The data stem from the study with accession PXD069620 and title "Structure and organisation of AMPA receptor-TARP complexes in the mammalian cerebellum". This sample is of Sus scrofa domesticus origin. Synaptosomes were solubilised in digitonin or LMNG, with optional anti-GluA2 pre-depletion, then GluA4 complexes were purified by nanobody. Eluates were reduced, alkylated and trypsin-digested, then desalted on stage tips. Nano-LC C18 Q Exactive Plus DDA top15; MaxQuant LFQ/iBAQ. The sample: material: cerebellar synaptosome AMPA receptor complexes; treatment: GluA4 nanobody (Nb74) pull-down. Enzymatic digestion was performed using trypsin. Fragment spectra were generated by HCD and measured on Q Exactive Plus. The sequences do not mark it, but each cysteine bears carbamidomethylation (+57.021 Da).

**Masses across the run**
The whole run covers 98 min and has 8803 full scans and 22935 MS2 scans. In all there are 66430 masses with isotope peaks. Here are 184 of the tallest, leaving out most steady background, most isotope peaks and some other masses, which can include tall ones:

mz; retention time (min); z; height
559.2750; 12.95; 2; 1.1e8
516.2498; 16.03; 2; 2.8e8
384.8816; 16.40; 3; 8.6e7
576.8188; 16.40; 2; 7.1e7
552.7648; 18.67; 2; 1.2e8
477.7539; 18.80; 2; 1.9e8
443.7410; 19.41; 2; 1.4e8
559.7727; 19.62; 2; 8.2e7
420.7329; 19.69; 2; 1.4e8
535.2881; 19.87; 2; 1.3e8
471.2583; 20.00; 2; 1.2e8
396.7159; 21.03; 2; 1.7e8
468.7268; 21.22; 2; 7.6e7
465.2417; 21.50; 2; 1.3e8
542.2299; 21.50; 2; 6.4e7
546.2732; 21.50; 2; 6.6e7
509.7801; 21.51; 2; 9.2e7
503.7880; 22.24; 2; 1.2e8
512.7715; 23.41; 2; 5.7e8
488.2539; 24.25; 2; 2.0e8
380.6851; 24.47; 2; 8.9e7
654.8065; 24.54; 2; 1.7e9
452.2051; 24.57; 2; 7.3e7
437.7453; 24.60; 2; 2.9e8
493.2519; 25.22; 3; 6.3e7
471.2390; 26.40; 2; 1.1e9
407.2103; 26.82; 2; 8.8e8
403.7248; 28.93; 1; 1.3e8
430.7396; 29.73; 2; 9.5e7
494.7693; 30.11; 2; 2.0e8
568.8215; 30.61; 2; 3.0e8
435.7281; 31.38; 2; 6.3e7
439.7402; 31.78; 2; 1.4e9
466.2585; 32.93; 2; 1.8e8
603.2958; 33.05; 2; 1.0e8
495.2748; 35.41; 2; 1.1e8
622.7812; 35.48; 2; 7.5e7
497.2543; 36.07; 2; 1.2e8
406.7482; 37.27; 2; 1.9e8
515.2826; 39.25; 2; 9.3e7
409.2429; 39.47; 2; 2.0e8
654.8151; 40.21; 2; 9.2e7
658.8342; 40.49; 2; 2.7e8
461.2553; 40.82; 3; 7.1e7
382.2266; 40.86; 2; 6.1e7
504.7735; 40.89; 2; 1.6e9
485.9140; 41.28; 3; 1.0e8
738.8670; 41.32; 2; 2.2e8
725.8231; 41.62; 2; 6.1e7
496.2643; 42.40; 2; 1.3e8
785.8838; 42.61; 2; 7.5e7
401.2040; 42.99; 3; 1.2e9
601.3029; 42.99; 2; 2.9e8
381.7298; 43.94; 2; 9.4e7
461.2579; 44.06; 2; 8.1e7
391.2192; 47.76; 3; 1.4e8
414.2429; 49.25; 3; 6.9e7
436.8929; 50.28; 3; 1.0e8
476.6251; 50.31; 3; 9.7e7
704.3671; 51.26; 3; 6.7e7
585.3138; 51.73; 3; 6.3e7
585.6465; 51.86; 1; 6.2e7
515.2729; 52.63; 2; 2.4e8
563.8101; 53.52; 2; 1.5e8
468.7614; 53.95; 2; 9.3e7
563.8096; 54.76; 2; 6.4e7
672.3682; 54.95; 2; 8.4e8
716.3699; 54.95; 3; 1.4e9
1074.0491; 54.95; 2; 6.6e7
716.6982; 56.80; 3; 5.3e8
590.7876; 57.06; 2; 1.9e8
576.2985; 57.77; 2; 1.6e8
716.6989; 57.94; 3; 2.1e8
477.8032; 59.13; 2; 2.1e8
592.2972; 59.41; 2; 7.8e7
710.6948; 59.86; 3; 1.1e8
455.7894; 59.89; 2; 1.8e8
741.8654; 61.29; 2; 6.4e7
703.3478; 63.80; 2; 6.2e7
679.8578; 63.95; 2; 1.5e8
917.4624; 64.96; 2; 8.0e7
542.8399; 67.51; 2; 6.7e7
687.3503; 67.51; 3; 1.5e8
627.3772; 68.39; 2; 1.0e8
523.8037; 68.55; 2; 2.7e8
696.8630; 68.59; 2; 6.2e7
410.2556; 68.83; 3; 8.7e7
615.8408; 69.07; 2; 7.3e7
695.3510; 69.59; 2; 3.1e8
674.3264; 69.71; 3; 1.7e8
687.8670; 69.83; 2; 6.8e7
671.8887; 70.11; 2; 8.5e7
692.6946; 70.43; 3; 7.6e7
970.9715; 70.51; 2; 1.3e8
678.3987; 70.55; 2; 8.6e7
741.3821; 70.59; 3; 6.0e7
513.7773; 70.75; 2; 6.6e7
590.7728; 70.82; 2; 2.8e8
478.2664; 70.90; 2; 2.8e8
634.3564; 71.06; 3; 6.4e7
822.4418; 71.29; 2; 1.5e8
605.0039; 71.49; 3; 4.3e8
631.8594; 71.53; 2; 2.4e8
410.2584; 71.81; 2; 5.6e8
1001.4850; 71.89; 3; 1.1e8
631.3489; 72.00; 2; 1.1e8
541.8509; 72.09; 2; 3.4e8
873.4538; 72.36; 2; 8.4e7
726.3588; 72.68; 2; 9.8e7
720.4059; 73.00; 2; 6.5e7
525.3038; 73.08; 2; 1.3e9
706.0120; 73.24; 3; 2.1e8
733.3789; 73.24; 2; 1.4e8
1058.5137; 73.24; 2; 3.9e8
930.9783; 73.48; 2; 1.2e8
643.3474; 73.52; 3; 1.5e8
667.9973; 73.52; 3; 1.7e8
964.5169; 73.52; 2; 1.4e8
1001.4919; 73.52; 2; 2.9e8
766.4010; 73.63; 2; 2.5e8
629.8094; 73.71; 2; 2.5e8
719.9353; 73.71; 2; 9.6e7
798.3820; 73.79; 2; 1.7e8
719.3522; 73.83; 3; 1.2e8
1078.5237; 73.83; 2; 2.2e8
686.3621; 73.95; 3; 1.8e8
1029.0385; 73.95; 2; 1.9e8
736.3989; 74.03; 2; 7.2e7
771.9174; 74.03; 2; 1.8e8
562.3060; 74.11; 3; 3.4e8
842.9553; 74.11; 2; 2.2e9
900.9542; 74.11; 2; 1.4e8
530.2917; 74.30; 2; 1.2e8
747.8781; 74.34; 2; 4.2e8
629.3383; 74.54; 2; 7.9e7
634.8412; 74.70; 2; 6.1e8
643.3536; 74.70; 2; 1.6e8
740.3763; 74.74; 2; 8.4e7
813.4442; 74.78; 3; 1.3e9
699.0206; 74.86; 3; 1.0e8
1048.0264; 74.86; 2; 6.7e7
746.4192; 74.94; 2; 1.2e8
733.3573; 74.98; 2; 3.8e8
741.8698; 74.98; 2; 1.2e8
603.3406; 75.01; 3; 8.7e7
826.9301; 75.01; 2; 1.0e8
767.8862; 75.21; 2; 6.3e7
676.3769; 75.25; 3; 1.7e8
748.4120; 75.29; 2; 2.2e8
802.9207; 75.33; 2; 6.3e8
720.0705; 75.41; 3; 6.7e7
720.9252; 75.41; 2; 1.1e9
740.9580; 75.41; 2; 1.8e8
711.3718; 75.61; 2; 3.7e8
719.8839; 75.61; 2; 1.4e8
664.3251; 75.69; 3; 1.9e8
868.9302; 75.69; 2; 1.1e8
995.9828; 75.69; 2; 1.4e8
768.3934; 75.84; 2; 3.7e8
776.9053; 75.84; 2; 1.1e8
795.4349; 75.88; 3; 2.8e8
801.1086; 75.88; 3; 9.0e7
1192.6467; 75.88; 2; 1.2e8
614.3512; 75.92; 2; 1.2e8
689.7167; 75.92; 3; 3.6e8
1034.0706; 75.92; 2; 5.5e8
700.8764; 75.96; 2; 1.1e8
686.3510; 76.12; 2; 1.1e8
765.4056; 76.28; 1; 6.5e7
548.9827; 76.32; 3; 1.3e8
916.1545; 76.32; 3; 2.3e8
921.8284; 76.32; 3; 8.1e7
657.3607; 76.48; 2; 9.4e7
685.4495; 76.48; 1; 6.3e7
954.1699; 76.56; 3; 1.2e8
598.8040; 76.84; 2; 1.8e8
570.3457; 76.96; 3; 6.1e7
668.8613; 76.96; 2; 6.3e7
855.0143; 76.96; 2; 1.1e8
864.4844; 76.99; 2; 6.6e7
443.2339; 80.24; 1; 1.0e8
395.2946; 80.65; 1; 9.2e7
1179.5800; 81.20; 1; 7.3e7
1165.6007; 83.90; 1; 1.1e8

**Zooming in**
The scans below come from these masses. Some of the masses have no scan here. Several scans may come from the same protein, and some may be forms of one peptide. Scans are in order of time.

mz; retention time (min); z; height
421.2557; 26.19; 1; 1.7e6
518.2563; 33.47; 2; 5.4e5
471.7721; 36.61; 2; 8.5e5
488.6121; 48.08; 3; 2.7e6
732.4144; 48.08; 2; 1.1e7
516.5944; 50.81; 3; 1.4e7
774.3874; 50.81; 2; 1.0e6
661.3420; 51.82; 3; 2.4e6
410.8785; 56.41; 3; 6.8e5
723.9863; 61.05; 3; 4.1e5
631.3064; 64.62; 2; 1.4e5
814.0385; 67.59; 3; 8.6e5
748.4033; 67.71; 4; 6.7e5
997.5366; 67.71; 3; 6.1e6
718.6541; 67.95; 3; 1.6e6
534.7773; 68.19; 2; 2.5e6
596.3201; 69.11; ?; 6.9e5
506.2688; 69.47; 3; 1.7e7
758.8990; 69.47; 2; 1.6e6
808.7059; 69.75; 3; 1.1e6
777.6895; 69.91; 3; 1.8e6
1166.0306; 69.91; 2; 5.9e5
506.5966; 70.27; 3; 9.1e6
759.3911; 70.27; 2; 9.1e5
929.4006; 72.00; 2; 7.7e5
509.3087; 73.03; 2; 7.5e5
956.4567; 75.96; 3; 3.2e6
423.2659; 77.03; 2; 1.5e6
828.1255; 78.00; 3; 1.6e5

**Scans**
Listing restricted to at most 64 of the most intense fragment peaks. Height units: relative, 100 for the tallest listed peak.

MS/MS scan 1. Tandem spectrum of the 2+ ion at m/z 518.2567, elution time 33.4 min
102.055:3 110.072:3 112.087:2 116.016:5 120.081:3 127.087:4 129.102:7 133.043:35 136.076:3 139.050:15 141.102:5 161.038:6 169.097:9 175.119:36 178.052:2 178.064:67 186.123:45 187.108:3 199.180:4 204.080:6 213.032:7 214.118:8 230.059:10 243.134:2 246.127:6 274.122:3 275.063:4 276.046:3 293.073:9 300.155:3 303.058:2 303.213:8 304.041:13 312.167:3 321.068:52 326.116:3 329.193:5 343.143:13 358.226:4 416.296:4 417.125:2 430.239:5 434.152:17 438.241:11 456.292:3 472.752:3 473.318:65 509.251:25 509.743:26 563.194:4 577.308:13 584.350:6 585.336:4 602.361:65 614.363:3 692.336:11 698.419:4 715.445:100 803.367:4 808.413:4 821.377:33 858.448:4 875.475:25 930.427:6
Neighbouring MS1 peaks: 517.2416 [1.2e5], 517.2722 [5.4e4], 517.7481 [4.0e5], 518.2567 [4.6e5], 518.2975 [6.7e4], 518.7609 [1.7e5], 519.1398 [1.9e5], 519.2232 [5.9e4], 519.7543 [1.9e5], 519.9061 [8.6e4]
Peak labels: 175.12 y1+ +R | 303.21 y2+ +K | 416.30 y3+ +L | 473.32 y4+ +G | 602.36 y5+ +E | 715.45 y6+ +L | 358.23 y6++ | 875.48 y7+ +C | 438.24 y7++ | 321.07 b2+ +CC | 434.15 b3+ +L | 563.19 b4+ +E | 456.29 y4-NH3+ | 584.35 y5-H2O+ | 585.34 y5-NH3+ | 698.42 y6-NH3+ | 858.45 y7-NH3+ | 303.06 b2-H2O+ | 133.04 a1+ | 293.07 a2+ | 509.25 prec-H2O++ | 509.74 prec-NH3++ | 243.13 int(LE) | 246.13 int(CL-CO) | 274.12 int(CL) | 300.16 int(LEG) | 102.06 immonium E | 112.09 immonium R-NH3
Putative IDs:
  CCLEGLKR (0.99)
Source protein: Voltage-dependent calcium channel gamma-8 subunit (A0A4X1VPU0)

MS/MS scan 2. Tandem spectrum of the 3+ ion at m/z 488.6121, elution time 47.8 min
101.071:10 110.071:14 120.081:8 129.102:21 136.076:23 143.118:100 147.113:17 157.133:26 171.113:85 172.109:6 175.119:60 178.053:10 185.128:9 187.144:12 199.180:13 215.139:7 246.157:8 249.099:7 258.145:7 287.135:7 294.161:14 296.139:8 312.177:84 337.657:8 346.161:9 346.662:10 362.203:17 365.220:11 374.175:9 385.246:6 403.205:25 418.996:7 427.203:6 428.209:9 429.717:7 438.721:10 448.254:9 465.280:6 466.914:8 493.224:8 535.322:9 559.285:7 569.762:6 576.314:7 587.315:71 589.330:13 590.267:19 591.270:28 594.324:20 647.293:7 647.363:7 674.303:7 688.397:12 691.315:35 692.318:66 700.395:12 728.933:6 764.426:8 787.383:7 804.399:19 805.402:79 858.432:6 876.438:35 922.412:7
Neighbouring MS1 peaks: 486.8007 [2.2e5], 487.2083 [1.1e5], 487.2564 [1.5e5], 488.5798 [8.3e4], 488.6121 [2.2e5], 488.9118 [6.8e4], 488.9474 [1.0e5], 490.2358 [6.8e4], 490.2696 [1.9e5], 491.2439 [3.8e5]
Peak labels: 147.11 y1+ +K | 362.20 y3+ +SQ | 587.32 y5+ +PQ | 294.16 y5++ | 700.40 y6+ +I | 647.36 y12++ | 171.11 b2+ +VA | 365.22 b4+ +PP | 535.32 b6+ +GL | 764.43 b8+ +TQ | 129.10 y1-H2O+ | 258.15 y2-NH3+ | 143.12 a2+ | 594.32 int(PPGLTQ) | 101.07 immonium Q
Putative IDs:
  VAPPGLTQIPQSQK (0.99)
Source protein: Sodium/potassium-transporting ATPase subunit beta-1 (ATP1B1, P05027)

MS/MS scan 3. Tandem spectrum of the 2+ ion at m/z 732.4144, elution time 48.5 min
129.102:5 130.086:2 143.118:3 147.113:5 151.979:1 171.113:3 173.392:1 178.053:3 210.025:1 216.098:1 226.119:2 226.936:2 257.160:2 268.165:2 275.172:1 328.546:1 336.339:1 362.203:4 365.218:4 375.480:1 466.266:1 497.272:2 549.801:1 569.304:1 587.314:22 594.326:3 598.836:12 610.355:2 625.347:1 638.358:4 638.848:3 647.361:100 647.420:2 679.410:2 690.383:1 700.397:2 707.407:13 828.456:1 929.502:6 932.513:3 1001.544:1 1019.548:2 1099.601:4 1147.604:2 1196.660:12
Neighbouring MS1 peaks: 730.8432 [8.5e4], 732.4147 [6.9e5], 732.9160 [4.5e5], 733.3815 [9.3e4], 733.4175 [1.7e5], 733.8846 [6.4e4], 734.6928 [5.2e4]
Same neutral mass as scan 2, in a different charge state. Shared peaks include scan 2's b2+, b4+, y1+, y3+, y5+, y6+ and y12++.
Peak labels: 147.11 y1+ +K | 275.17 y2+ +Q | 362.20 y3+ +S | 587.31 y5+ +PQ | 700.40 y6+ +I | 828.46 y7+ +Q | 929.50 y8+ +T | 1099.60 y10+ +GL | 1196.66 y11+ +P | 598.84 y11++ | 647.36 y12++ +P | 171.11 b2+ +VA | 268.17 b3+ +P | 365.22 b4+ +P | 129.10 y1-H2O+ | 130.09 y1-NH3+ | 257.16 y2-H2O+ | 569.30 y5-H2O+ | 638.36 y12-H2O++ | 638.85 y12-NH3++ | 143.12 a2+ | 216.10 int(QS) | 226.12 int(PQ) | 466.27 int(PPGLT) | 497.27 int(PGLTQ) | 594.33 int(PPGLTQ) | 610.36 int(PGLTQI)
Putative IDs:
  VAPPGLTQIPQSQK (0.99)
Source protein: Sodium/potassium-transporting ATPase subunit beta-1 (ATP1B1, P05027)

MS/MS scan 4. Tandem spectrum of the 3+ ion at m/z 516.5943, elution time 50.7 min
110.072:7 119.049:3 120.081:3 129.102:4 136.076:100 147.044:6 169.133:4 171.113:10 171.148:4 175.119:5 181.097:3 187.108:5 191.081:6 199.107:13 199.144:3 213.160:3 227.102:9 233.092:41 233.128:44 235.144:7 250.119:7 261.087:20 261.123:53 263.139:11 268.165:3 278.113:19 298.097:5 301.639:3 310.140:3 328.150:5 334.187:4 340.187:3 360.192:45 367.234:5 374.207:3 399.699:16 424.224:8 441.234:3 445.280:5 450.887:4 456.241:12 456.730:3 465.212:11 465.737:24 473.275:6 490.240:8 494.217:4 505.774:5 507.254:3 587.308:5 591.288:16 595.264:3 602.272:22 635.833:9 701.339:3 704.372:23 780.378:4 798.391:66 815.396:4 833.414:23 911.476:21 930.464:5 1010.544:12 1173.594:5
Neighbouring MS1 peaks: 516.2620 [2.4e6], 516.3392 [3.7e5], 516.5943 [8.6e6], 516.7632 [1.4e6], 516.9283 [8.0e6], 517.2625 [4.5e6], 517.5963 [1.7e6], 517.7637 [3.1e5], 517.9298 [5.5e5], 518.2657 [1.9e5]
Peak labels: 465.21 y4+ | 602.27 y5+ +H | 301.64 y5++ | 701.34 y6+ +V | 798.39 y7+ +P | 399.70 y7++ | 911.48 y8+ +L | 456.24 y8++ | 1010.54 y9+ +V | 505.77 y9++ | 587.31 y10++ +Y | 635.83 y11++ +P | 424.22 y11+++ | 278.11 b2+ +YN | 129.10 y1-H2O+ | 187.11 y2-NH3+ | 780.38 y7-H2O+ | 261.09 b2-NH3+ | 250.12 a2+ | 213.16 int(VL) | 233.13 int(PY-CO) | 235.14 int(YV-CO) | 261.12 int(PY) | 263.14 int(YV) | 298.10 int(HC) | 334.19 int(PVH) | 360.19 int(PYV) | 473.28 int(PYVL) | 494.22 int(PVHC) | 595.26 int(PVHCT) | 110.07 immonium H | 136.08 immonium Y
Putative IDs:
  YNPYVLPVHCTGK (0.99)
Source protein: Sodium/potassium-transporting ATPase subunit beta-1 (ATP1B1, P05027)
Probably mixed in: TPELTWER, 2+, precursor 516.26. Ions: 175.12 y1+ | 199.11 b2+ | 328.15 b3+ | 441.23 b4+ | 490.24 y3+ | 591.29 y4+ | 704.37 y5+ | 833.41 y6+ | 930.46 y7+

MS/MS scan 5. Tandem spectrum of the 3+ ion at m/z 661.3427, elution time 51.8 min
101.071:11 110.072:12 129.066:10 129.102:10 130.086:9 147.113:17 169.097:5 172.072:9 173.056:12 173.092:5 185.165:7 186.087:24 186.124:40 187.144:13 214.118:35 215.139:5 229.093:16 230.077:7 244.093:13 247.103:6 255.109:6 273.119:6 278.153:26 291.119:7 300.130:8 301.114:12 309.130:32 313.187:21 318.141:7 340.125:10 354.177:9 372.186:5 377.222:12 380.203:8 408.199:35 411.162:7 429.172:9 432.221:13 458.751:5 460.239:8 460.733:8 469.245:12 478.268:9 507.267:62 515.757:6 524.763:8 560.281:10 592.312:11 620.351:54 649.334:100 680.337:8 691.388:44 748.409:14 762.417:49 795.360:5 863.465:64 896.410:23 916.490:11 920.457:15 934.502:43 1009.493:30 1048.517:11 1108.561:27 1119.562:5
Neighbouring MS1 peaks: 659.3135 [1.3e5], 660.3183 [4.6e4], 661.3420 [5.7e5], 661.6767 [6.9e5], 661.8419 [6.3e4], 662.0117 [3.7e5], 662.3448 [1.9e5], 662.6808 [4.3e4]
Peak labels: no assignments
Putative IDs: unknown

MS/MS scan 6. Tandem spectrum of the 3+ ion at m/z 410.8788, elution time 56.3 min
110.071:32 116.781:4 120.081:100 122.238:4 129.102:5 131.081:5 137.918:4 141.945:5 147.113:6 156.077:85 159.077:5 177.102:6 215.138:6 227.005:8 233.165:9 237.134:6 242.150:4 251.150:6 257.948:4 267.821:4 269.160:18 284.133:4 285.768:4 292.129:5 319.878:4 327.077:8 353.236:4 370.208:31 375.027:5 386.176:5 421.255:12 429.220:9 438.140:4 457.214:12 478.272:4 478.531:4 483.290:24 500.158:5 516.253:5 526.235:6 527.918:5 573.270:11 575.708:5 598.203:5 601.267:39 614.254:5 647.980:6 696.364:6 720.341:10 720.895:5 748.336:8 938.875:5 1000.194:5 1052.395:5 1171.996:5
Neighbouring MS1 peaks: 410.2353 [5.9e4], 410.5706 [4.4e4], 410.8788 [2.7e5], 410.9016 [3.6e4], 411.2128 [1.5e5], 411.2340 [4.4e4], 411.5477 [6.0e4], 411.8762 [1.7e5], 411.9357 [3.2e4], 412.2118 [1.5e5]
Peak labels: 156.08 y1+ +H | 269.16 y2+ +L | 370.21 y3+ +T | 483.29 y4+ +L | 242.15 y4++ | 386.18 b4+ | 457.21 b5+ +A | 601.27 b7+ +SG | 748.34 b8+ +F | 251.15 y2-H2O+ | 526.24 b6-H2O+ | 292.13 b7-H2O++ | 429.22 a5+ | 573.27 a7+ | 720.34 a8+ | 131.08 int(AS-CO) | 159.08 int(AS) | 215.14 int(LT) | 110.07 immonium H | 120.08 immonium F
Putative IDs:
  DRGGASGFLTLH (0.99)
Source protein: Voltage-dependent calcium channel gamma-8 subunit (A0A4X1VPU0)

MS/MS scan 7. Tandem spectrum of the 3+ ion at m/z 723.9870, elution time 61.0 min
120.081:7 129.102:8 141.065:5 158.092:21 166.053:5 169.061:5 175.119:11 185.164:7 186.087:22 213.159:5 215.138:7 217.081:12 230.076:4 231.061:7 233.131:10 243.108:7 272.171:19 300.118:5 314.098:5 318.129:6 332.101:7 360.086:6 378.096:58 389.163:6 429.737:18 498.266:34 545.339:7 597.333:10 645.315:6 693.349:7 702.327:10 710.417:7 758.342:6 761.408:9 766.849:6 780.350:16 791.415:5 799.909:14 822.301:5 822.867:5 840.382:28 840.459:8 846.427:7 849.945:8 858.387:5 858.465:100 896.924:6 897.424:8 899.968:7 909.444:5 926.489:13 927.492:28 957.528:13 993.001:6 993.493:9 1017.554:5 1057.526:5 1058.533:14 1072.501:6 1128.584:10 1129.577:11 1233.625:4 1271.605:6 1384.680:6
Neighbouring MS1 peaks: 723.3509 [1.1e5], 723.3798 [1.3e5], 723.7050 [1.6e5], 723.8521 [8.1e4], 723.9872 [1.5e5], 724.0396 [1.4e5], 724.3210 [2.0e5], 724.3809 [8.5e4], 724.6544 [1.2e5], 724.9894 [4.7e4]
Peak labels: 175.12 y1+ +R | 545.34 y4+ +LKE | 761.41 y6+ +SE | 858.47 y7+ +P | 429.74 y7++ | 957.53 y8+ +V | 1128.58 y10+ +GN | 702.33 y12++ +DC | 766.85 y13++ +E | 840.38 y14++ +F | 896.92 y15++ +I | 231.06 b2+ +DD | 378.10 b3+ +M[Oxidation] | 158.09 y1-NH3+ | 840.46 y7-H2O+ | 1271.61 y11-NH3+ | 758.34 y13-NH3++ | 314.10 b3-CH4SO+ | 360.09 b3-H2O+ | 217.08 int(SE) | 332.10 int(CGN) | 120.08 immonium F | 897.42 y15++ iso1 | 1129.58 y10+ iso1
Putative IDs:
  DDM[Oxidation]IFEDCGNVPSELKER (0.99)
Source protein: Sodium/potassium-transporting ATPase subunit beta-1 (ATP1B1, P05027)

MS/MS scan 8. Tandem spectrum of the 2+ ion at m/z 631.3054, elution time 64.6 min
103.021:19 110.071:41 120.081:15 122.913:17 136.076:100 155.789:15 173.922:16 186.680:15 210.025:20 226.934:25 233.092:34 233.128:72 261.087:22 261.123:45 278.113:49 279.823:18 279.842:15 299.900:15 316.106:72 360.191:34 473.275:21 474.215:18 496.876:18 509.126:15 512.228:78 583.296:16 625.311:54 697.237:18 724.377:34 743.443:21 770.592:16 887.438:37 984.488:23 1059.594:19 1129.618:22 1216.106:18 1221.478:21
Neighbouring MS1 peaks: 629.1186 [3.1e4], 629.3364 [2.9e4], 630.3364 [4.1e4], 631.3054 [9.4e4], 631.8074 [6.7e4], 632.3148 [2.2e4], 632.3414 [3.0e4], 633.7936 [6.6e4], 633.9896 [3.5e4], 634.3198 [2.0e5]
Relative to scan 4, this peptide measures about 286.16 Da lighter. Recurring here: scan 4's b2+. Moved by the same mass: that scan's y5+ to 316.11 (y2+ here), y7+ to 512.23 (y4+ here), y8+ to 625.31 (y5+ here), y9+ to 724.38 (y6+ here).
Peak labels: 316.11 y2+ +HC | 512.23 y4+ +PV | 625.31 y5+ +L | 724.38 y6+ +V | 887.44 y7+ +Y | 984.49 y8+ +P | 278.11 b2+ +YN | 261.09 b2-NH3+ | 233.13 int(PY-CO) | 261.12 int(PY) | 360.19 int(PYV) | 473.28 int(PYVL) | 110.07 immonium H | 136.08 immonium Y
Putative IDs:
  YNPYVLPVHC (0.99)
Source protein: Sodium/potassium-transporting ATPase subunit beta-1 (ATP1B1, P05027)

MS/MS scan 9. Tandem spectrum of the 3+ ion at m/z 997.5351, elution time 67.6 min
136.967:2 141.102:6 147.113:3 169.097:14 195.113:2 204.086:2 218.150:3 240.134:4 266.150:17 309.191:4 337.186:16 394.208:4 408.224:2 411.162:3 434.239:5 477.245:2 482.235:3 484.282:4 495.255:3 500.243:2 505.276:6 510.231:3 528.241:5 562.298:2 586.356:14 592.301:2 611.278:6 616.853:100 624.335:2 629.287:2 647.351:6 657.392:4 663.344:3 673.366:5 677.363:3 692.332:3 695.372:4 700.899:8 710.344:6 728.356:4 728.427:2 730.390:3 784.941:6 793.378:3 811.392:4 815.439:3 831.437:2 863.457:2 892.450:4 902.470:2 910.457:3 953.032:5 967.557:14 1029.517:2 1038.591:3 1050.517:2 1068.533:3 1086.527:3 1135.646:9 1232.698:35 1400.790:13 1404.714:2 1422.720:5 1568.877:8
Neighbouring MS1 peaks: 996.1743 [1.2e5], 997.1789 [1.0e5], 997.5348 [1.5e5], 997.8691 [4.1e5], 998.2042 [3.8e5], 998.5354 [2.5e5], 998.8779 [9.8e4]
Peak labels: 147.11 y1+ +K | 218.15 y2+ +A | 586.36 y6+ | 657.39 y7+ +A | 728.43 y8+ +A | 967.56 y11+ +PAA | 484.28 y11++ | 1038.59 y12+ +A | 1135.65 y13+ +P | 1232.70 y14+ +P | 616.85 y14++ | 1400.79 y16+ +PA | 700.90 y16++ | 1568.88 y18+ +PA | 784.94 y18++ | 953.03 y22++ | 528.24 b7+ | 629.29 b8+ +T | 728.36 b9+ +V | 1029.52 b12+ +TVT | 1422.72 b17+ | 411.16 b6-H2O+ | 510.23 b7-H2O+ | 611.28 b8-H2O+ | 710.34 b9-H2O+ | 811.39 b10-H2O+ | 910.46 b11-H2O+ | 1068.53 b13-H2O+ | 1404.71 b17-H2O+ | 500.24 a7+ | 141.10 int(PA-CO) | 169.10 int(PA) | 195.11 int(PP) | 240.13 int(PAA) | 266.15 int(PPA) | 337.19 int(PPAA) | 408.22 int(PAAPA) | 434.24 int(PPAAP) | 505.28 int(PPAAPA)
Putative IDs:
  EAGGGGVTVTVTGPPAAPAPAPPAPAAAAPGTLAK (0.90)
Source protein: Voltage-dependent calcium channel gamma-8 subunit (A0A4X1VPU0)

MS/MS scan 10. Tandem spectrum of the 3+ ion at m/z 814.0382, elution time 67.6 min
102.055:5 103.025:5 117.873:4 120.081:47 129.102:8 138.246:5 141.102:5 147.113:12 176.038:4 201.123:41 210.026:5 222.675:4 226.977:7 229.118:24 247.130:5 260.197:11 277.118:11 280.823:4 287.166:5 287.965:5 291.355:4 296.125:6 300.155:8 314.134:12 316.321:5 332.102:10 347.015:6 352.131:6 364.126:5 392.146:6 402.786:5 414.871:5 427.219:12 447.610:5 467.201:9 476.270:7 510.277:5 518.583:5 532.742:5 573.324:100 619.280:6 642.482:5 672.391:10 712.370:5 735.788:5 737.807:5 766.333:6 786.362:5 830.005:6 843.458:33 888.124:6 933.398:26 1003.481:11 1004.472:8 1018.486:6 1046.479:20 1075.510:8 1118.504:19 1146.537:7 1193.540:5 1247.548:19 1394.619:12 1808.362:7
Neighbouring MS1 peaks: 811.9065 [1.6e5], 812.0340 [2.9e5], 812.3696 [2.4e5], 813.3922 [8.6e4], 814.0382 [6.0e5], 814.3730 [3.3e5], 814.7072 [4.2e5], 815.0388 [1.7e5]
Peak labels: 147.11 y1+ +K | 260.20 y2+ +L | 476.27 y4+ +SE | 573.32 y5+ +P | 287.17 y5++ | 672.39 y6+ +V | 843.46 y8+ +GN | 1003.48 y9+ +C | 1118.50 y10+ +D | 1247.55 y11+ +E | 1394.62 y12+ +F | 229.12 b2+ +DL | 300.16 b3+ +A | 786.36 b7+ | 933.40 b8+ +M[Oxidation] | 467.20 b8++ | 1046.48 b9+ +I | 1193.54 b10+ +F | 129.10 y1-H2O+ | 201.12 a2+ | 1018.49 a9+ | 277.12 int(FE) | 296.13 int(PSE-H2O) | 314.13 int(PSE) | 332.10 int(CGN) | 392.15 int(FED) | 427.22 int(PSEL) | 102.06 immonium E | 120.08 immonium F
Putative IDs:
  DLAQKDDM[Oxidation]IFEDCGNVPSELK (0.99)
Source protein: Sodium/potassium-transporting ATPase subunit beta-1 (ATP1B1, P05027)

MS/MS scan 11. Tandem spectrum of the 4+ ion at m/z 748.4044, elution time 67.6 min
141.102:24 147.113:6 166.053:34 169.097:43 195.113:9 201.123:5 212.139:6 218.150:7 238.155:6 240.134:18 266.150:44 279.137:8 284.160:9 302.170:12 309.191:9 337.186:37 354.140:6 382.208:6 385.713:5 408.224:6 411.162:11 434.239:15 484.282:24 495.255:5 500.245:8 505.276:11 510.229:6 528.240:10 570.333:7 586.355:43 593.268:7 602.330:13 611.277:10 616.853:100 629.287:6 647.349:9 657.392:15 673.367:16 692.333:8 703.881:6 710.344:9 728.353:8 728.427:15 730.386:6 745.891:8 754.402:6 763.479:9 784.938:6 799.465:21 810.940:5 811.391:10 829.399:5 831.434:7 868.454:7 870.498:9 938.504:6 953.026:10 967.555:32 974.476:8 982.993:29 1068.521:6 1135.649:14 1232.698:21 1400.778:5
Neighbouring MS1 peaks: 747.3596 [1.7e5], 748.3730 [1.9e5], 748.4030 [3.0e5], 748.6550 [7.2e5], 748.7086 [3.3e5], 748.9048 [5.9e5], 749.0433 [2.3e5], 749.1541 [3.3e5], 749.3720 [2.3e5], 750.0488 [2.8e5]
The same neutral mass as scan 9, at another charge and at about the same time. Shared peaks include scan 9's y11+, y11++, y13+, y14+, y14++, y16+, y18++ and y22++.
Peak labels: 147.11 y1+ +K | 218.15 y2+ +A | 586.36 y6+ | 657.39 y7+ +A | 728.43 y8+ +A | 799.47 y9+ +A | 870.50 y10+ +A | 967.56 y11+ +P | 484.28 y11++ | 1135.65 y13+ +PA | 1232.70 y14+ +P | 616.85 y14++ | 1400.78 y16+ +PA | 784.94 y18++ +PA | 953.03 y22++ | 528.24 b7+ | 629.29 b8+ +T | 728.35 b9+ +V | 829.40 b10+ +T | 201.12 y2-NH3+ | 354.14 b5-H2O+ | 411.16 b6-H2O+ | 510.23 b7-H2O+ | 611.28 b8-H2O+ | 710.34 b9-H2O+ | 811.39 b10-H2O+ | 1068.52 b13-H2O+ | 500.25 a7+ | 141.10 int(PA-CO) | 169.10 int(PA) | 195.11 int(PP) | 240.13 int(PAA) | 266.15 int(PPA) | 284.16 int(TVT-H2O) | 302.17 int(TVT) | 337.19 int(PPAA) | 382.21 int(PAAAA) | 408.22 int(PAAPA) | 434.24 int(PPAAP) | 505.28 int(PPAAPA)
Putative IDs:
  EAGGGGVTVTVTGPPAAPAPAPPAPAAAAPGTLAK (0.99)
Source protein: Voltage-dependent calcium channel gamma-8 subunit (A0A4X1VPU0)

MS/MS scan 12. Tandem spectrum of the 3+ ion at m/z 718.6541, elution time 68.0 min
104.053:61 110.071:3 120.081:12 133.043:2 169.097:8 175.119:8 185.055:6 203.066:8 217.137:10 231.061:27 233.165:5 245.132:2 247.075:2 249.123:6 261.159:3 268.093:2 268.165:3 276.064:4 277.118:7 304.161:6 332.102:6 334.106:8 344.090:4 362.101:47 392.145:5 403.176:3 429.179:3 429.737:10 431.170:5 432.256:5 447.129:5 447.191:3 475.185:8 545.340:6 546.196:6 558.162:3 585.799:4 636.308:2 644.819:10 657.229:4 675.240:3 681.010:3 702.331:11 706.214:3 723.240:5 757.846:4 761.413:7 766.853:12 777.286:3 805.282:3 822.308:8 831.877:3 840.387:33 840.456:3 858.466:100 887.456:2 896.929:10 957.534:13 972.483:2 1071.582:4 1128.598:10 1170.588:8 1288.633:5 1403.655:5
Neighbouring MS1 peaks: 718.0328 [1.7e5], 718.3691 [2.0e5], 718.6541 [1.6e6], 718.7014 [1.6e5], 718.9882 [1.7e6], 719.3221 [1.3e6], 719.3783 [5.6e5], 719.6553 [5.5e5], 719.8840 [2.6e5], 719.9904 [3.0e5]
Relative to scan 7, this peptide measures about 16.00 Da lighter. The peaks in common include scan 7's y7+, y7++, y8+, y10+, y12++, y13++, y14++ and y15++. Shifted by that mass: that scan's b3+ to 362.10.
Peak labels: 175.12 y1+ +R | 304.16 y2+ +E | 432.26 y3+ +K | 545.34 y4+ +L | 761.41 y6+ +SE | 858.47 y7+ +P | 429.74 y7++ | 957.53 y8+ +V | 1071.58 y9+ +N | 1128.60 y10+ +G | 1288.63 y11+ +C | 644.82 y11++ | 1403.66 y12+ +D | 702.33 y12++ | 766.85 y13++ +E | 840.39 y14++ +F | 896.93 y15++ +I | 231.06 b2+ +DD | 362.10 b3+ +M | 475.19 b4+ +I | 840.46 y7-H2O+ | 636.31 y11-NH3++ | 757.85 y13-H2O++ | 831.88 y14-NH3++ | 344.09 b3-H2O+ | 203.07 a2+ | 334.11 a3+ | 447.19 a4+ | 217.14 int(MI-CO) | 233.17 int(IF-CO) | 245.13 int(MI) | 247.08 int(DM) | 249.12 int(FE-CO) | 261.16 int(IF) | 276.06 int(DC) | 277.12 int(FE) | 332.10 int(CGN) | 392.15 int(FED) | 431.17 int(CGNV) | 447.13 int(DCGN) | 104.05 immonium M | 120.08 immonium F | 133.04 immonium C(cam)
Putative IDs:
  DDMIFEDCGNVPSELKER (0.99)
Source protein: Sodium/potassium-transporting ATPase subunit beta-1 (ATP1B1, P05027)

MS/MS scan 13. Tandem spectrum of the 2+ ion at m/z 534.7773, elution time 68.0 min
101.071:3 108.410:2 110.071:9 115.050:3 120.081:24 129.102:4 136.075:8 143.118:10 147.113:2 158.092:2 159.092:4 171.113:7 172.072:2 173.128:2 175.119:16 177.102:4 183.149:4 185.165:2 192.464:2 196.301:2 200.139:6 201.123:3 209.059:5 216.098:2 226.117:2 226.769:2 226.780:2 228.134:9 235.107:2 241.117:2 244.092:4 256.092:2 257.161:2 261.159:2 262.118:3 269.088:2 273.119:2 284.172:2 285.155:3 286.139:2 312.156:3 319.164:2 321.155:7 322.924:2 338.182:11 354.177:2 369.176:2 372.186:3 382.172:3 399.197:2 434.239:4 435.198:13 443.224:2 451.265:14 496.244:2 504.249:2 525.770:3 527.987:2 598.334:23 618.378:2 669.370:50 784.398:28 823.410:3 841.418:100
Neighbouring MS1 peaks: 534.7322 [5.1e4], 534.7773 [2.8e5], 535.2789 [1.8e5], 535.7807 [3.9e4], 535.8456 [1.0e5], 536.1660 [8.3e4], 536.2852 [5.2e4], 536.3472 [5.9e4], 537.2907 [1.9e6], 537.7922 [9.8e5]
Peak labels: 175.12 y1+ +R | 338.18 y2+ +Y | 451.27 y3+ +L | 598.33 y4+ +F | 669.37 y5+ +A | 784.40 y6+ +D | 841.42 y7+ +G | 115.05 b2+ +GG | 228.13 b3+ +I | 285.16 b4+ +G | 158.09 y1-NH3+ | 321.16 y2-NH3+ | 434.24 y3-NH3+ | 823.41 y7-H2O+ | 382.17 b5-H2O+ | 200.14 a3+ | 257.16 a4+ | 525.77 prec-H2O++ | 143.12 int(GI-CO) | 171.11 int(GI) | 244.09 int(GDA) | 261.16 int(FL) | 286.14 int(IGD) | 120.08 immonium F | 136.08 immonium Y
Putative IDs:
  GGIGDAFLYR (0.99)
Source protein: Cytochrome c oxidase subunit 7A2, mitochondrial (COX7A2, A0A8D0J6Y5)

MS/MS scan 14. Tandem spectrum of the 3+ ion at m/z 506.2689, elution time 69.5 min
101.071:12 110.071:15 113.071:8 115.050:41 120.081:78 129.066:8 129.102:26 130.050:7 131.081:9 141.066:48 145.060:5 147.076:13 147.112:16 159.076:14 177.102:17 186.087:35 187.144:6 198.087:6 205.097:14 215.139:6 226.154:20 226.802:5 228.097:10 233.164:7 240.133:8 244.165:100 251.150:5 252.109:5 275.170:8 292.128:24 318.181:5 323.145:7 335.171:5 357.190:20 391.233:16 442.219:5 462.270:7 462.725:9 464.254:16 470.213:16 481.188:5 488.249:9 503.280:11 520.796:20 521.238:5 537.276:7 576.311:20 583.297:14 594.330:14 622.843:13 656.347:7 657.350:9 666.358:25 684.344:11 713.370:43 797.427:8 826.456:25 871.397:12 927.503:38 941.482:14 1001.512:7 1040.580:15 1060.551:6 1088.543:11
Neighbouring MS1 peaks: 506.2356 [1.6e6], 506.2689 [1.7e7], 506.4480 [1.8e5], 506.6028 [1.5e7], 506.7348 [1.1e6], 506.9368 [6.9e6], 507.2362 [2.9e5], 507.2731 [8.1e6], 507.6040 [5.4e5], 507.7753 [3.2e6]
Peak labels: 147.11 y1+ +K | 244.17 y2+ +P | 391.23 y3+ +F | 462.27 y4+ +A | 576.31 y5+ +N | 713.37 y6+ +H | 357.19 y6++ | 826.46 y7+ +L | 927.50 y8+ +T | 464.25 y8++ | 1040.58 y9+ +L | 520.80 y9++ | 594.33 y10++ +F | 622.84 y11++ +G | 666.36 y12++ +S | 115.05 b2+ +GG | 186.09 b3+ +A | 941.48 b10+ | 129.10 y1-H2O+ | 226.15 y2-H2O+ | 657.35 y12-H2O++ | 101.07 int(GA-CO) | 129.07 int(GA) | 131.08 int(AS-CO) | 141.07 int(AS-H2O) | 145.06 int(SG) | 159.08 int(AS) | 177.10 int(GF-CO) | 187.14 int(LT-CO) | 205.10 int(GF) | 215.14 int(LT) | 251.15 int(LH) | 252.11 int(HN) | 292.13 int(SGF) | 318.18 int(GFL) | 323.15 int(HNA) | 470.21 int(HNAF) | 110.07 immonium H | 120.08 immonium F
Putative IDs:
  GGASGFLTLHNAFPK (0.99)
Source protein: Voltage-dependent calcium channel gamma-8 subunit (A0A4X1VPU0)

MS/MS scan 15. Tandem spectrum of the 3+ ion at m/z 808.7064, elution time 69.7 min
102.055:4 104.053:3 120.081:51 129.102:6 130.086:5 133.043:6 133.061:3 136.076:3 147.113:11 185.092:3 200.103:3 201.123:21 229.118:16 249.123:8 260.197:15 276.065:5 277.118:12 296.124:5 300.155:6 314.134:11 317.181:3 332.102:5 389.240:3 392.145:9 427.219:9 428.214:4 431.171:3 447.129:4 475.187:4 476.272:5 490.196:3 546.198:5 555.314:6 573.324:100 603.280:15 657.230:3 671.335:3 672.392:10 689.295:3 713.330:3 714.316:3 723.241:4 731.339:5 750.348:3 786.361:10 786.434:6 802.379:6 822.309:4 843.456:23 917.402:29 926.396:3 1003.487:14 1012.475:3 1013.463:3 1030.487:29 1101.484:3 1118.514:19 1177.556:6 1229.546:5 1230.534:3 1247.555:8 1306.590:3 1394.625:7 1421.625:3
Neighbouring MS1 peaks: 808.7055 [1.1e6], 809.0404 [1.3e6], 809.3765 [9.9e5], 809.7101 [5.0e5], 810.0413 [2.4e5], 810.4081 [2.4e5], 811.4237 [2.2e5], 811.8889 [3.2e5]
Compared with scan 10, the neutral mass is about 16.00 Da lighter. Recurring here: scan 10's y4+, y5+, y6+, y8+, y9+, y10+, y11+ and y12+. Moved by the same mass: that scan's b8+ to 917.40, b9+ to 1030.49, b10+ to 1177.56.
Peak labels: 147.11 y1+ +K | 260.20 y2+ +L | 389.24 y3+ +E | 476.27 y4+ +S | 573.32 y5+ +P | 672.39 y6+ +V | 786.43 y7+ +N | 843.46 y8+ +G | 1003.49 y9+ +C | 1118.51 y10+ +D | 1247.56 y11+ +E | 1394.63 y12+ +F | 229.12 b2+ +DL | 300.16 b3+ +A | 428.21 b4+ +Q | 671.34 b6+ +KD | 786.36 b7+ +D | 917.40 b8+ +M | 1030.49 b9+ +I | 1177.56 b10+ +F | 1306.59 b11+ +E | 1421.63 b12+ +D | 926.40 b16++ | 129.10 y1-H2O+ | 130.09 y1-NH3+ | 555.31 y5-H2O+ | 1101.48 y10-NH3+ | 1229.55 y11-H2O+ | 1230.53 y11-NH3+ | 1012.48 b9-H2O+ | 1013.46 b9-NH3+ | 201.12 a2+ | 185.09 int(PS) | 200.10 int(AQ) | 249.12 int(FE-CO) | 276.07 int(DC) | 277.12 int(FE) | 296.12 int(PSE-H2O) | 314.13 int(PSE) | 332.10 int(CGN) | 392.15 int(FED) | 427.22 int(PSEL) | 431.17 int(CGNV) | 447.13 int(DCGN) | 475.19 int(DDMI) | 490.20 int(KDDM) | 102.06 immonium E | 104.05 immonium M | 120.08 immonium F | 133.04 immonium C(cam)
Putative IDs:
  DLAQKDDMIFEDCGNVPSELK (0.99)
Source protein: Sodium/potassium-transporting ATPase subunit beta-1 (ATP1B1, P05027)

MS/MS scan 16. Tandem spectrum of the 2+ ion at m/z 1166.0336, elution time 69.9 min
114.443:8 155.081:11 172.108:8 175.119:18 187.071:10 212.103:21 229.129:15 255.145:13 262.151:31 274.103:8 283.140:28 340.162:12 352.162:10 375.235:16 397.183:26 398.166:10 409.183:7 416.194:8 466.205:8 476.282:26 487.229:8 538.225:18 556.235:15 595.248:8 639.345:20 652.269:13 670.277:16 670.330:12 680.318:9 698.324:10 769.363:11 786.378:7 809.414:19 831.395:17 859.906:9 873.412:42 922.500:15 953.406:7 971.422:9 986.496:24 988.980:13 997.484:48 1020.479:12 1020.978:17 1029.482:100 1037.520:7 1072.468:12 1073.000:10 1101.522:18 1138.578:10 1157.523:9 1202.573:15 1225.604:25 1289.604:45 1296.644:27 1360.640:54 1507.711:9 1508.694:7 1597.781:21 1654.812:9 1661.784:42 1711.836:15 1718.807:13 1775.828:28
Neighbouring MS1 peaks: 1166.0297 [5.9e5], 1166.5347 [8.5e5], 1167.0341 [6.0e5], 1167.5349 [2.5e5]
Peak labels: 175.12 y1+ +R | 262.15 y2+ +S | 375.24 y3+ +L | 476.28 y4+ +T | 639.35 y5+ +Y | 786.38 y6+ +M[Oxidation] | 873.41 y7+ +S | 986.50 y8+ +I | 1101.52 y9+ +D | 1202.57 y10+ +T | 1289.60 y11+ +S | 1360.64 y12+ +A | 1507.71 y13+ +F | 1661.78 y15+ +PG | 831.40 y15++ | 1718.81 y16+ +G | 859.91 y16++ | 1775.83 y17+ +G | 1029.48 y21++ | 1073.00 y22++ +S | 187.07 b2+ +DA | 274.10 b3+ +S | 556.24 b7+ | 670.28 b9+ +GG | 971.42 b12+ +PGF | 809.41 y7-CH4SO+ | 922.50 y8-CH4SO+ | 1037.52 y9-CH4SO+ | 1138.58 y10-CH4SO+ | 1225.60 y11-CH4SO+ | 1296.64 y12-CH4SO+ | 1597.78 y15-CH4SO+ | 1654.81 y16-CH4SO+ | 1711.84 y17-CH4SO+ | 997.48 y21-CH4SO++ | 1020.48 y21-H2O++ | 1020.98 y21-NH3++ | 538.23 b7-H2O+ | 595.25 b8-H2O+ | 652.27 b9-H2O+ | 953.41 b12-H2O+ | 1157.52 prec-NH3++ | 155.08 int(PG) | 212.10 int(PGG) | 283.14 int(PGGA) | 340.16 int(PGGAG) | 397.18 int(PGGAGG)
Putative IDs:
  DASPGGAGGPGFASTDISM[Oxidation]YTLSR (0.99)
Source protein: Voltage-dependent calcium channel gamma-8 subunit (A0A4X1VPU0)

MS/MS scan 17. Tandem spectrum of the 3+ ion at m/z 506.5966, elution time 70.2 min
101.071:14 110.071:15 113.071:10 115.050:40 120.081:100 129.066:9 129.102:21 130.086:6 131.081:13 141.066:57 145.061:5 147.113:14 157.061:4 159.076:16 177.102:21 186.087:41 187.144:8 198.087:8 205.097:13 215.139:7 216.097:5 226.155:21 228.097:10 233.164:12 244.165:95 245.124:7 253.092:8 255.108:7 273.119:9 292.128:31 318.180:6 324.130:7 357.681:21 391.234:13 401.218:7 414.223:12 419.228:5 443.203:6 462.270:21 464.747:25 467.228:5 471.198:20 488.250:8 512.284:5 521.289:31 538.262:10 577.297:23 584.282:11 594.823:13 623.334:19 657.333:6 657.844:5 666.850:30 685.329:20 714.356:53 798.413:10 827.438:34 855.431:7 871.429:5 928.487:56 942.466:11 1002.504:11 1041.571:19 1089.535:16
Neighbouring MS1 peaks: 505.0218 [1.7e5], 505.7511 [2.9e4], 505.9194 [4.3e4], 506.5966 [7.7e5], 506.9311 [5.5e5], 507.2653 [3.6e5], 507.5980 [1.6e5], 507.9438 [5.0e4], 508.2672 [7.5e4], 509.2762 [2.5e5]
Against scan 14, this peptide measures about 0.98 Da heavier. Shared peaks include scan 14's b2+, b3+, y1+, y2+, y3+ and y4+. Shifted by that mass, divided by the ion's charge: scan 14's y5+ to 577.30, y6+ to 714.36, y6++ to 357.68, y7+ to 827.44, y8+ to 928.49.
Peak labels: 147.11 y1+ +K | 244.17 y2+ +P | 391.23 y3+ +F | 462.27 y4+ +A | 577.30 y5+ +N[Deamidated] | 714.36 y6+ +H | 357.68 y6++ | 827.44 y7+ +L | 414.22 y7++ | 928.49 y8+ +T | 464.75 y8++ | 1041.57 y9+ +L | 521.29 y9++ | 594.82 y10++ +F | 623.33 y11++ +G | 666.85 y12++ +S | 115.05 b2+ +GG | 186.09 b3+ +A | 273.12 b4+ +S | 129.10 y1-H2O+ | 130.09 y1-NH3+ | 226.16 y2-H2O+ | 512.28 y9-H2O++ | 657.84 y12-H2O++ | 255.11 b4-H2O+ | 245.12 a4+ | 101.07 int(GA-CO) | 129.07 int(GA) | 131.08 int(AS-CO) | 141.07 int(AS-H2O) | 145.06 int(SG) | 159.08 int(AS) | 177.10 int(GF-CO) | 187.14 int(LT-CO) | 198.09 int(GAS-H2O) | 205.10 int(GF) | 215.14 int(LT) | 216.10 int(GAS) | 253.09 int(HN[Deamidated]) | 292.13 int(SGF) | 318.18 int(GFL) | 324.13 int(HN[Deamidated]A) | 419.23 int(GFLT) | 471.20 int(HN[Deamidated]AF) | 110.07 immonium H | 120.08 immonium F
Putative IDs:
  GGASGFLTLHN[Deamidated]AFPK (0.99)
Source protein: Voltage-dependent calcium channel gamma-8 subunit (A0A4X1VPU0)

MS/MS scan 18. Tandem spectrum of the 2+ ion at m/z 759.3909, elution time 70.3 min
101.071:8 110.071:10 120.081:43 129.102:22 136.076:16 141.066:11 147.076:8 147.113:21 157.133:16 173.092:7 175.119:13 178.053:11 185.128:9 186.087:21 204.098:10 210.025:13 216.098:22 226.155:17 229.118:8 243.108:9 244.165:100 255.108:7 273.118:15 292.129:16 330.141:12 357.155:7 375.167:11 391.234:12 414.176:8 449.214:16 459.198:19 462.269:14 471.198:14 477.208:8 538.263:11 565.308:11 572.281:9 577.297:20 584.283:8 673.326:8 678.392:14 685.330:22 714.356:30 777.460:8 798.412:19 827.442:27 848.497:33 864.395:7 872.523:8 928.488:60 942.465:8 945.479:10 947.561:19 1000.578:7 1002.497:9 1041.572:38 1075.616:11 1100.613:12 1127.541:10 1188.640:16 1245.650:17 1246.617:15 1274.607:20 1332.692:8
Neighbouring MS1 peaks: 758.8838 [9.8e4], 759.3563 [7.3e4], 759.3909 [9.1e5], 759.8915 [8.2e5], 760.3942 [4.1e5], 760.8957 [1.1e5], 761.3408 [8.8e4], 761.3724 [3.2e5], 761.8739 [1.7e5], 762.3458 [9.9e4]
Same neutral mass as scan 17, at another charge and at about the same time. Shared peaks include scan 17's y2+, y3+, y4+, y5+, y6+, y7+, y8+ and y9+.
Peak labels: 147.11 y1+ +K | 244.17 y2+ +P | 391.23 y3+ +F | 462.27 y4+ +A | 577.30 y5+ +N[Deamidated] | 714.36 y6+ +H | 827.44 y7+ +L | 928.49 y8+ +T | 1041.57 y9+ +L | 1188.64 y10+ +F | 1245.65 y11+ +G | 1332.69 y12+ +S | 186.09 b3+ +GGA | 273.12 b4+ +S | 330.14 b5+ +G | 477.21 b6+ +F | 1127.54 b12+ | 1274.61 b13+ +F | 129.10 y1-H2O+ | 226.16 y2-H2O+ | 255.11 b4-H2O+ | 459.20 b6-H2O+ | 572.28 b7-H2O+ | 673.33 b8-H2O+ | 449.21 a6+ | 1246.62 a13+ | 216.10 int(GAS) | 292.13 int(SGF) | 471.20 int(HN[Deamidated]AF) | 110.07 immonium H | 120.08 immonium F
Putative IDs:
  GGASGFLTLHN[Deamidated]AFPK (0.99)
Source protein: Voltage-dependent calcium channel gamma-8 subunit (A0A4X1VPU0)

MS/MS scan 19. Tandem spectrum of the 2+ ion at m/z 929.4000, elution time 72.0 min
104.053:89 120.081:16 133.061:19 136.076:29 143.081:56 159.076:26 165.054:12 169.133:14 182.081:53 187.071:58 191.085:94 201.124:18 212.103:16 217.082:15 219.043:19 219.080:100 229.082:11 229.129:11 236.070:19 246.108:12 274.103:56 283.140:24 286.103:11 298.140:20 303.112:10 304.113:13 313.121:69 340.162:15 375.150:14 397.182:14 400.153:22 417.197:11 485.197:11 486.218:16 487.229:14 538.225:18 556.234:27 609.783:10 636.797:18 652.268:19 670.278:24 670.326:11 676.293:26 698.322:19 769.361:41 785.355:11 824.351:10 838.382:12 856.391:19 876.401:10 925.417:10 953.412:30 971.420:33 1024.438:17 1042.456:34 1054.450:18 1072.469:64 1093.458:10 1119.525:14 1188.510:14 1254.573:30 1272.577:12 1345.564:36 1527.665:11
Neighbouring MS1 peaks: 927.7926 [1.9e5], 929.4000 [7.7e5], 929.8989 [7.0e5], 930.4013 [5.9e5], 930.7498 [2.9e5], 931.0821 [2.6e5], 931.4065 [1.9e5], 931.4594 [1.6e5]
Compared with scan 16, this peptide measures about 473.27 Da lighter. The peaks in common include scan 16's b2+, b3+, b7+, b9+ and b12+. Shifted by that mass: that scan's y7+ to 400.15 (y3+ here).
Peak labels: 182.08 y1+ +Y | 313.12 y2+ +M | 400.15 y3+ +S | 187.07 b2+ +DA | 274.10 b3+ +S | 485.20 b6+ +PGG | 556.23 b7+ +A | 670.28 b9+ +GG | 824.35 b11+ +PG | 971.42 b12+ +F | 1042.46 b13+ +A | 1345.56 b16+ +STD | 538.23 b7-H2O+ | 652.27 b9-H2O+ | 953.41 b12-H2O+ | 1024.44 b13-H2O+ | 1527.67 b18-H2O+ | 159.08 a2+ | 246.11 a3+ | 191.09 int(SM-CO) | 201.12 int(IS) | 212.10 int(PGG) | 217.08 int(TD) | 219.08 int(SM) | 283.14 int(PGGA) | 286.10 int(STD-H2O) | 304.11 int(STD) | 340.16 int(PGGAG) | 375.15 int(ASTD) | 397.18 int(PGGAGG) | 417.20 int(STDI) | 104.05 immonium M | 120.08 immonium F | 136.08 immonium Y
Putative IDs:
  DASPGGAGGPGFASTDISMY (0.99)
Source protein: Voltage-dependent calcium channel gamma-8 subunit (A0A4X1VPU0)

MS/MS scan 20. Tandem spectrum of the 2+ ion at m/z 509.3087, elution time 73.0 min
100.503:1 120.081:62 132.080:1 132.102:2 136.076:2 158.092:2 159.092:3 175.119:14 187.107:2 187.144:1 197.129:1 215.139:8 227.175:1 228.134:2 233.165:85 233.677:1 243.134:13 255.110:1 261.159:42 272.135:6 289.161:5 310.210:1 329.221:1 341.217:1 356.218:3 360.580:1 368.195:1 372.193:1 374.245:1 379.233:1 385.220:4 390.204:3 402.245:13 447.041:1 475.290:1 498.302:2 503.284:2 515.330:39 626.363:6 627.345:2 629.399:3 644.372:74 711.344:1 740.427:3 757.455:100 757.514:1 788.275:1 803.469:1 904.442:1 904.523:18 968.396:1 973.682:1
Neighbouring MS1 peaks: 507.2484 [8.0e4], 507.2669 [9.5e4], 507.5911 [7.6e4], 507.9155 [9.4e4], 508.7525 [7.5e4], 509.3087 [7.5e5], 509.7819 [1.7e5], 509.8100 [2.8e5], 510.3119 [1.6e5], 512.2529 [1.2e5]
Peak labels: 175.12 y1+ +R | 289.16 y2+ +N | 402.25 y3+ +L | 515.33 y4+ +I | 644.37 y5+ +E | 757.46 y6+ +I | 379.23 y6++ | 904.52 y7+ +F | 261.16 b2+ +LF | 374.25 b3+ +I | 503.28 b4+ +E | 158.09 y1-NH3+ | 272.14 y2-NH3+ | 385.22 y3-NH3+ | 498.30 y4-NH3+ | 626.36 y5-H2O+ | 627.35 y5-NH3+ | 740.43 y6-NH3+ | 233.17 a2+ | 475.29 a4+ | 215.14 int(IE-CO) | 227.18 int(IL) | 228.13 int(LN) | 243.13 int(IE) | 341.22 int(ILN) | 356.22 int(IEI) | 372.19 int(FIE-H2O) | 390.20 int(FIE) | 120.08 immonium F
Putative IDs:
  LFIEILNR (0.99)
Source protein: Vacuolar protein sorting-associated protein 35 (A0A480X4F2)

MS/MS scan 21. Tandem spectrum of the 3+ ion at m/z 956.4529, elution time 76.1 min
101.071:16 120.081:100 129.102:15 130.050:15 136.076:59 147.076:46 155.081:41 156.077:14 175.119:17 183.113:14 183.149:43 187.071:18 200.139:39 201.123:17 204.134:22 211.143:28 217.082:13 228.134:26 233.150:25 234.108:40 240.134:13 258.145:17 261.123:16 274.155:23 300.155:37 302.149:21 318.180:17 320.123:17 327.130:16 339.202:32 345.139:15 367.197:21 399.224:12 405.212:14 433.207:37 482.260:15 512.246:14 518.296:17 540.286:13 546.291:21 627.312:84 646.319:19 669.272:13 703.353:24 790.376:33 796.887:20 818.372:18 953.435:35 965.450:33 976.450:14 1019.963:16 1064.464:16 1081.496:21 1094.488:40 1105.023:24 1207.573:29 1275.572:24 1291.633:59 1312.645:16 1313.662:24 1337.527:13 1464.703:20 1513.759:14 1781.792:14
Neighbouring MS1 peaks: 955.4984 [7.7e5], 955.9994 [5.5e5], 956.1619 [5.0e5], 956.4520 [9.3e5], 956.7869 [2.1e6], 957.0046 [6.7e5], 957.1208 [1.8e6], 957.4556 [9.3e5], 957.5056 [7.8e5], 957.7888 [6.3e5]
Peak labels: 204.13 y2+ +GK | 367.20 y3+ +Y | 627.31 y5+ +PY | 790.38 y6+ +Y | 953.44 y7+ +Y | 1081.50 y8+ +Q | 1291.63 y10+ +PL | 646.32 y10++ | 796.89 y13++ +PGF | 258.15 b3+ +VGT | 1275.57 b12+ | 512.25 y4-H2O+ | 1064.46 y8-NH3+ | 240.13 b3-H2O+ | 1094.49 b11-H2O+ | 129.10 a2+ | 228.13 int(GLG) | 302.15 int(PGF) | 318.18 int(FGL) | 339.20 int(PLQ) | 405.21 int(LQY) | 101.07 immonium Q | 120.08 immonium F | 136.08 immonium Y
Putative IDs:
  VGTMEYFGLGGYPGFPLQYYPYYGK (0.90)
Source protein: Sodium/potassium-transporting ATPase subunit beta-1 (ATP1B1, P05027)

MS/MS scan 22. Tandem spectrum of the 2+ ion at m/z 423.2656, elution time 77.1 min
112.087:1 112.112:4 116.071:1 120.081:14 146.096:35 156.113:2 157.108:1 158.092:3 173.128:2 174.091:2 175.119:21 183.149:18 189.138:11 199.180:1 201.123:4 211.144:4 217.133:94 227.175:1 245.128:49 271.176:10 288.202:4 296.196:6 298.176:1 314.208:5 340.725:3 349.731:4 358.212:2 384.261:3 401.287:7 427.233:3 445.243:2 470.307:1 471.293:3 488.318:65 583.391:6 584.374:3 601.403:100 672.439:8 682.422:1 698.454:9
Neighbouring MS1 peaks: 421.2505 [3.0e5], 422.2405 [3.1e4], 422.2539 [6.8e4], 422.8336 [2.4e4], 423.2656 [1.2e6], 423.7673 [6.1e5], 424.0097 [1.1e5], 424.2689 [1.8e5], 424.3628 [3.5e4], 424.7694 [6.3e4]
Peak labels: 175.12 y1+ +R | 488.32 y4+ +LLS | 601.40 y5+ +L | 698.45 y6+ +P | 349.73 y6++ | 245.13 b2+ +FP | 358.21 b3+ +L | 471.29 b4+ +L | 584.37 b5+ +L | 157.11 y1-H2O+ | 158.09 y1-NH3+ | 470.31 y4-H2O+ | 583.39 y5-H2O+ | 340.73 y6-H2O++ | 217.13 a2+ | 173.13 int(LS-CO) | 183.15 int(PL-CO) | 199.18 int(LL-CO) | 201.12 int(LS) | 211.14 int(PL) | 227.18 int(LL) | 296.20 int(LLS-H2O) | 314.21 int(LLS) | 112.09 immonium R-NH3 | 120.08 immonium F
Putative IDs:
  FPLLLSR (0.99)
Source protein: DNA-directed RNA polymerase subunit (A0A480NXX2)

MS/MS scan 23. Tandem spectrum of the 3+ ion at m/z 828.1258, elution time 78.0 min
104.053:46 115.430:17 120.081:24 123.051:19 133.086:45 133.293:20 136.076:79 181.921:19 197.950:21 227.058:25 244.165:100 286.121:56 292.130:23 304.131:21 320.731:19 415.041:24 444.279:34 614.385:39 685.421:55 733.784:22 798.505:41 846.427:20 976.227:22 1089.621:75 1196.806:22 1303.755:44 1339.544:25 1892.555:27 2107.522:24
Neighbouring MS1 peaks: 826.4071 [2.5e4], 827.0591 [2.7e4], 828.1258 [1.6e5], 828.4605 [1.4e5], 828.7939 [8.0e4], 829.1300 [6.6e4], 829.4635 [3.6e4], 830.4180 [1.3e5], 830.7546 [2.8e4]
Peak labels: 244.17 y2+ +PK | 444.28 y4+ +SL | 614.39 y6+ +VA | 685.42 y7+ +A | 798.51 y8+ +L | 1089.62 y10+ +YQ | 1303.76 y12+ +TI | 304.13 b3+ +ATM | 286.12 b3-H2O+ | 292.13 int(YQ) | 104.05 immonium M | 136.08 immonium Y
Putative IDs:
  ATMILTVGGTAYTIYQLAVASLPK (0.90)
Source protein: Cytochrome c oxidase subunit 7A2, mitochondrial (COX7A2, A0A8D0J6Y5)

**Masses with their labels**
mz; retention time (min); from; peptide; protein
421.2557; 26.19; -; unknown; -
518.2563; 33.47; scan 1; CCLEGLKR; Voltage-dependent calcium channel gamma-8 subunit (A0A4X1VPU0)
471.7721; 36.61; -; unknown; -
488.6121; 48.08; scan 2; VAPPGLTQIPQSQK; ATP1B1
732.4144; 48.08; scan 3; VAPPGLTQIPQSQK; ATP1B1
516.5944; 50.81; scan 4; YNPYVLPVHCTGK; ATP1B1
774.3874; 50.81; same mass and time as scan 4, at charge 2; YNPYVLPVHCTGK; ATP1B1
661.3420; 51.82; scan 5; unknown; -
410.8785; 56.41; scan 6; DRGGASGFLTLH; Voltage-dependent calcium channel gamma-8 subunit (A0A4X1VPU0)
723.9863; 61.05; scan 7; DDM[Oxidation]IFEDCGNVPSELKER; ATP1B1
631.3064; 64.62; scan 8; YNPYVLPVHC; ATP1B1
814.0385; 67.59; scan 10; DLAQKDDM[Oxidation]IFEDCGNVPSELK; ATP1B1
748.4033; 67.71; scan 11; EAGGGGVTVTVTGPPAAPAPAPPAPAAAAPGTLAK; Voltage-dependent calcium channel gamma-8 subunit (A0A4X1VPU0)
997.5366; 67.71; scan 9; EAGGGGVTVTVTGPPAAPAPAPPAPAAAAPGTLAK; Voltage-dependent calcium channel gamma-8 subunit (A0A4X1VPU0)
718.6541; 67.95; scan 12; DDMIFEDCGNVPSELKER; ATP1B1
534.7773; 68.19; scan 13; GGIGDAFLYR; COX7A2
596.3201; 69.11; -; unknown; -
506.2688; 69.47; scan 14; GGASGFLTLHNAFPK; Voltage-dependent calcium channel gamma-8 subunit (A0A4X1VPU0)
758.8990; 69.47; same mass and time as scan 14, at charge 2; GGASGFLTLHNAFPK; Voltage-dependent calcium channel gamma-8 subunit (A0A4X1VPU0)
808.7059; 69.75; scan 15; DLAQKDDMIFEDCGNVPSELK; ATP1B1
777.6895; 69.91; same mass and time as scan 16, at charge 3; DASPGGAGGPGFASTDISM[Oxidation]YTLSR; Voltage-dependent calcium channel gamma-8 subunit (A0A4X1VPU0)
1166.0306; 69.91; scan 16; DASPGGAGGPGFASTDISM[Oxidation]YTLSR; Voltage-dependent calcium channel gamma-8 subunit (A0A4X1VPU0)
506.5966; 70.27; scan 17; GGASGFLTLHN[Deamidated]AFPK; Voltage-dependent calcium channel gamma-8 subunit (A0A4X1VPU0)
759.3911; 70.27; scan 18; GGASGFLTLHN[Deamidated]AFPK; Voltage-dependent calcium channel gamma-8 subunit (A0A4X1VPU0)
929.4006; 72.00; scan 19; DASPGGAGGPGFASTDISMY; Voltage-dependent calcium channel gamma-8 subunit (A0A4X1VPU0)
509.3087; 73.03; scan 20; LFIEILNR; Vacuolar protein sorting-associated protein 35 (A0A480X4F2)
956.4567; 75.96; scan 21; VGTMEYFGLGGYPGFPLQYYPYYGK; ATP1B1
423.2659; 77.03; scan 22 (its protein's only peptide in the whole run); FPLLLSR; DNA-directed RNA polymerase subunit (A0A480NXX2) (rests on one peptide)
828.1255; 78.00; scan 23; ATMILTVGGTAYTIYQLAVASLPK; COX7A2

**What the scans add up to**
- Scans 1, 6, 9, 11, 14, 16, 17, 18 and 19: 6 peptides of Voltage-dependent calcium channel gamma-8 subunit (A0A4X1VPU0). These scans cover residues 56-63, 253-276 and 322-373 of its 491 residues.
- Scans 2, 3, 4, 7, 8, 10, 12, 15 and 21: 6 peptides of Sodium/potassium-transporting ATPase subunit beta-1 (ATP1B1, P05027). These scans cover residues 72-85, 114-136, 204-216 and 224-248 of its 303 residues.
- Scans 13 and 23: 2 peptides of Cytochrome c oxidase subunit 7A2, mitochondrial (COX7A2, A0A8D0J6Y5). These scans cover residues 79-112 of its 115 residues.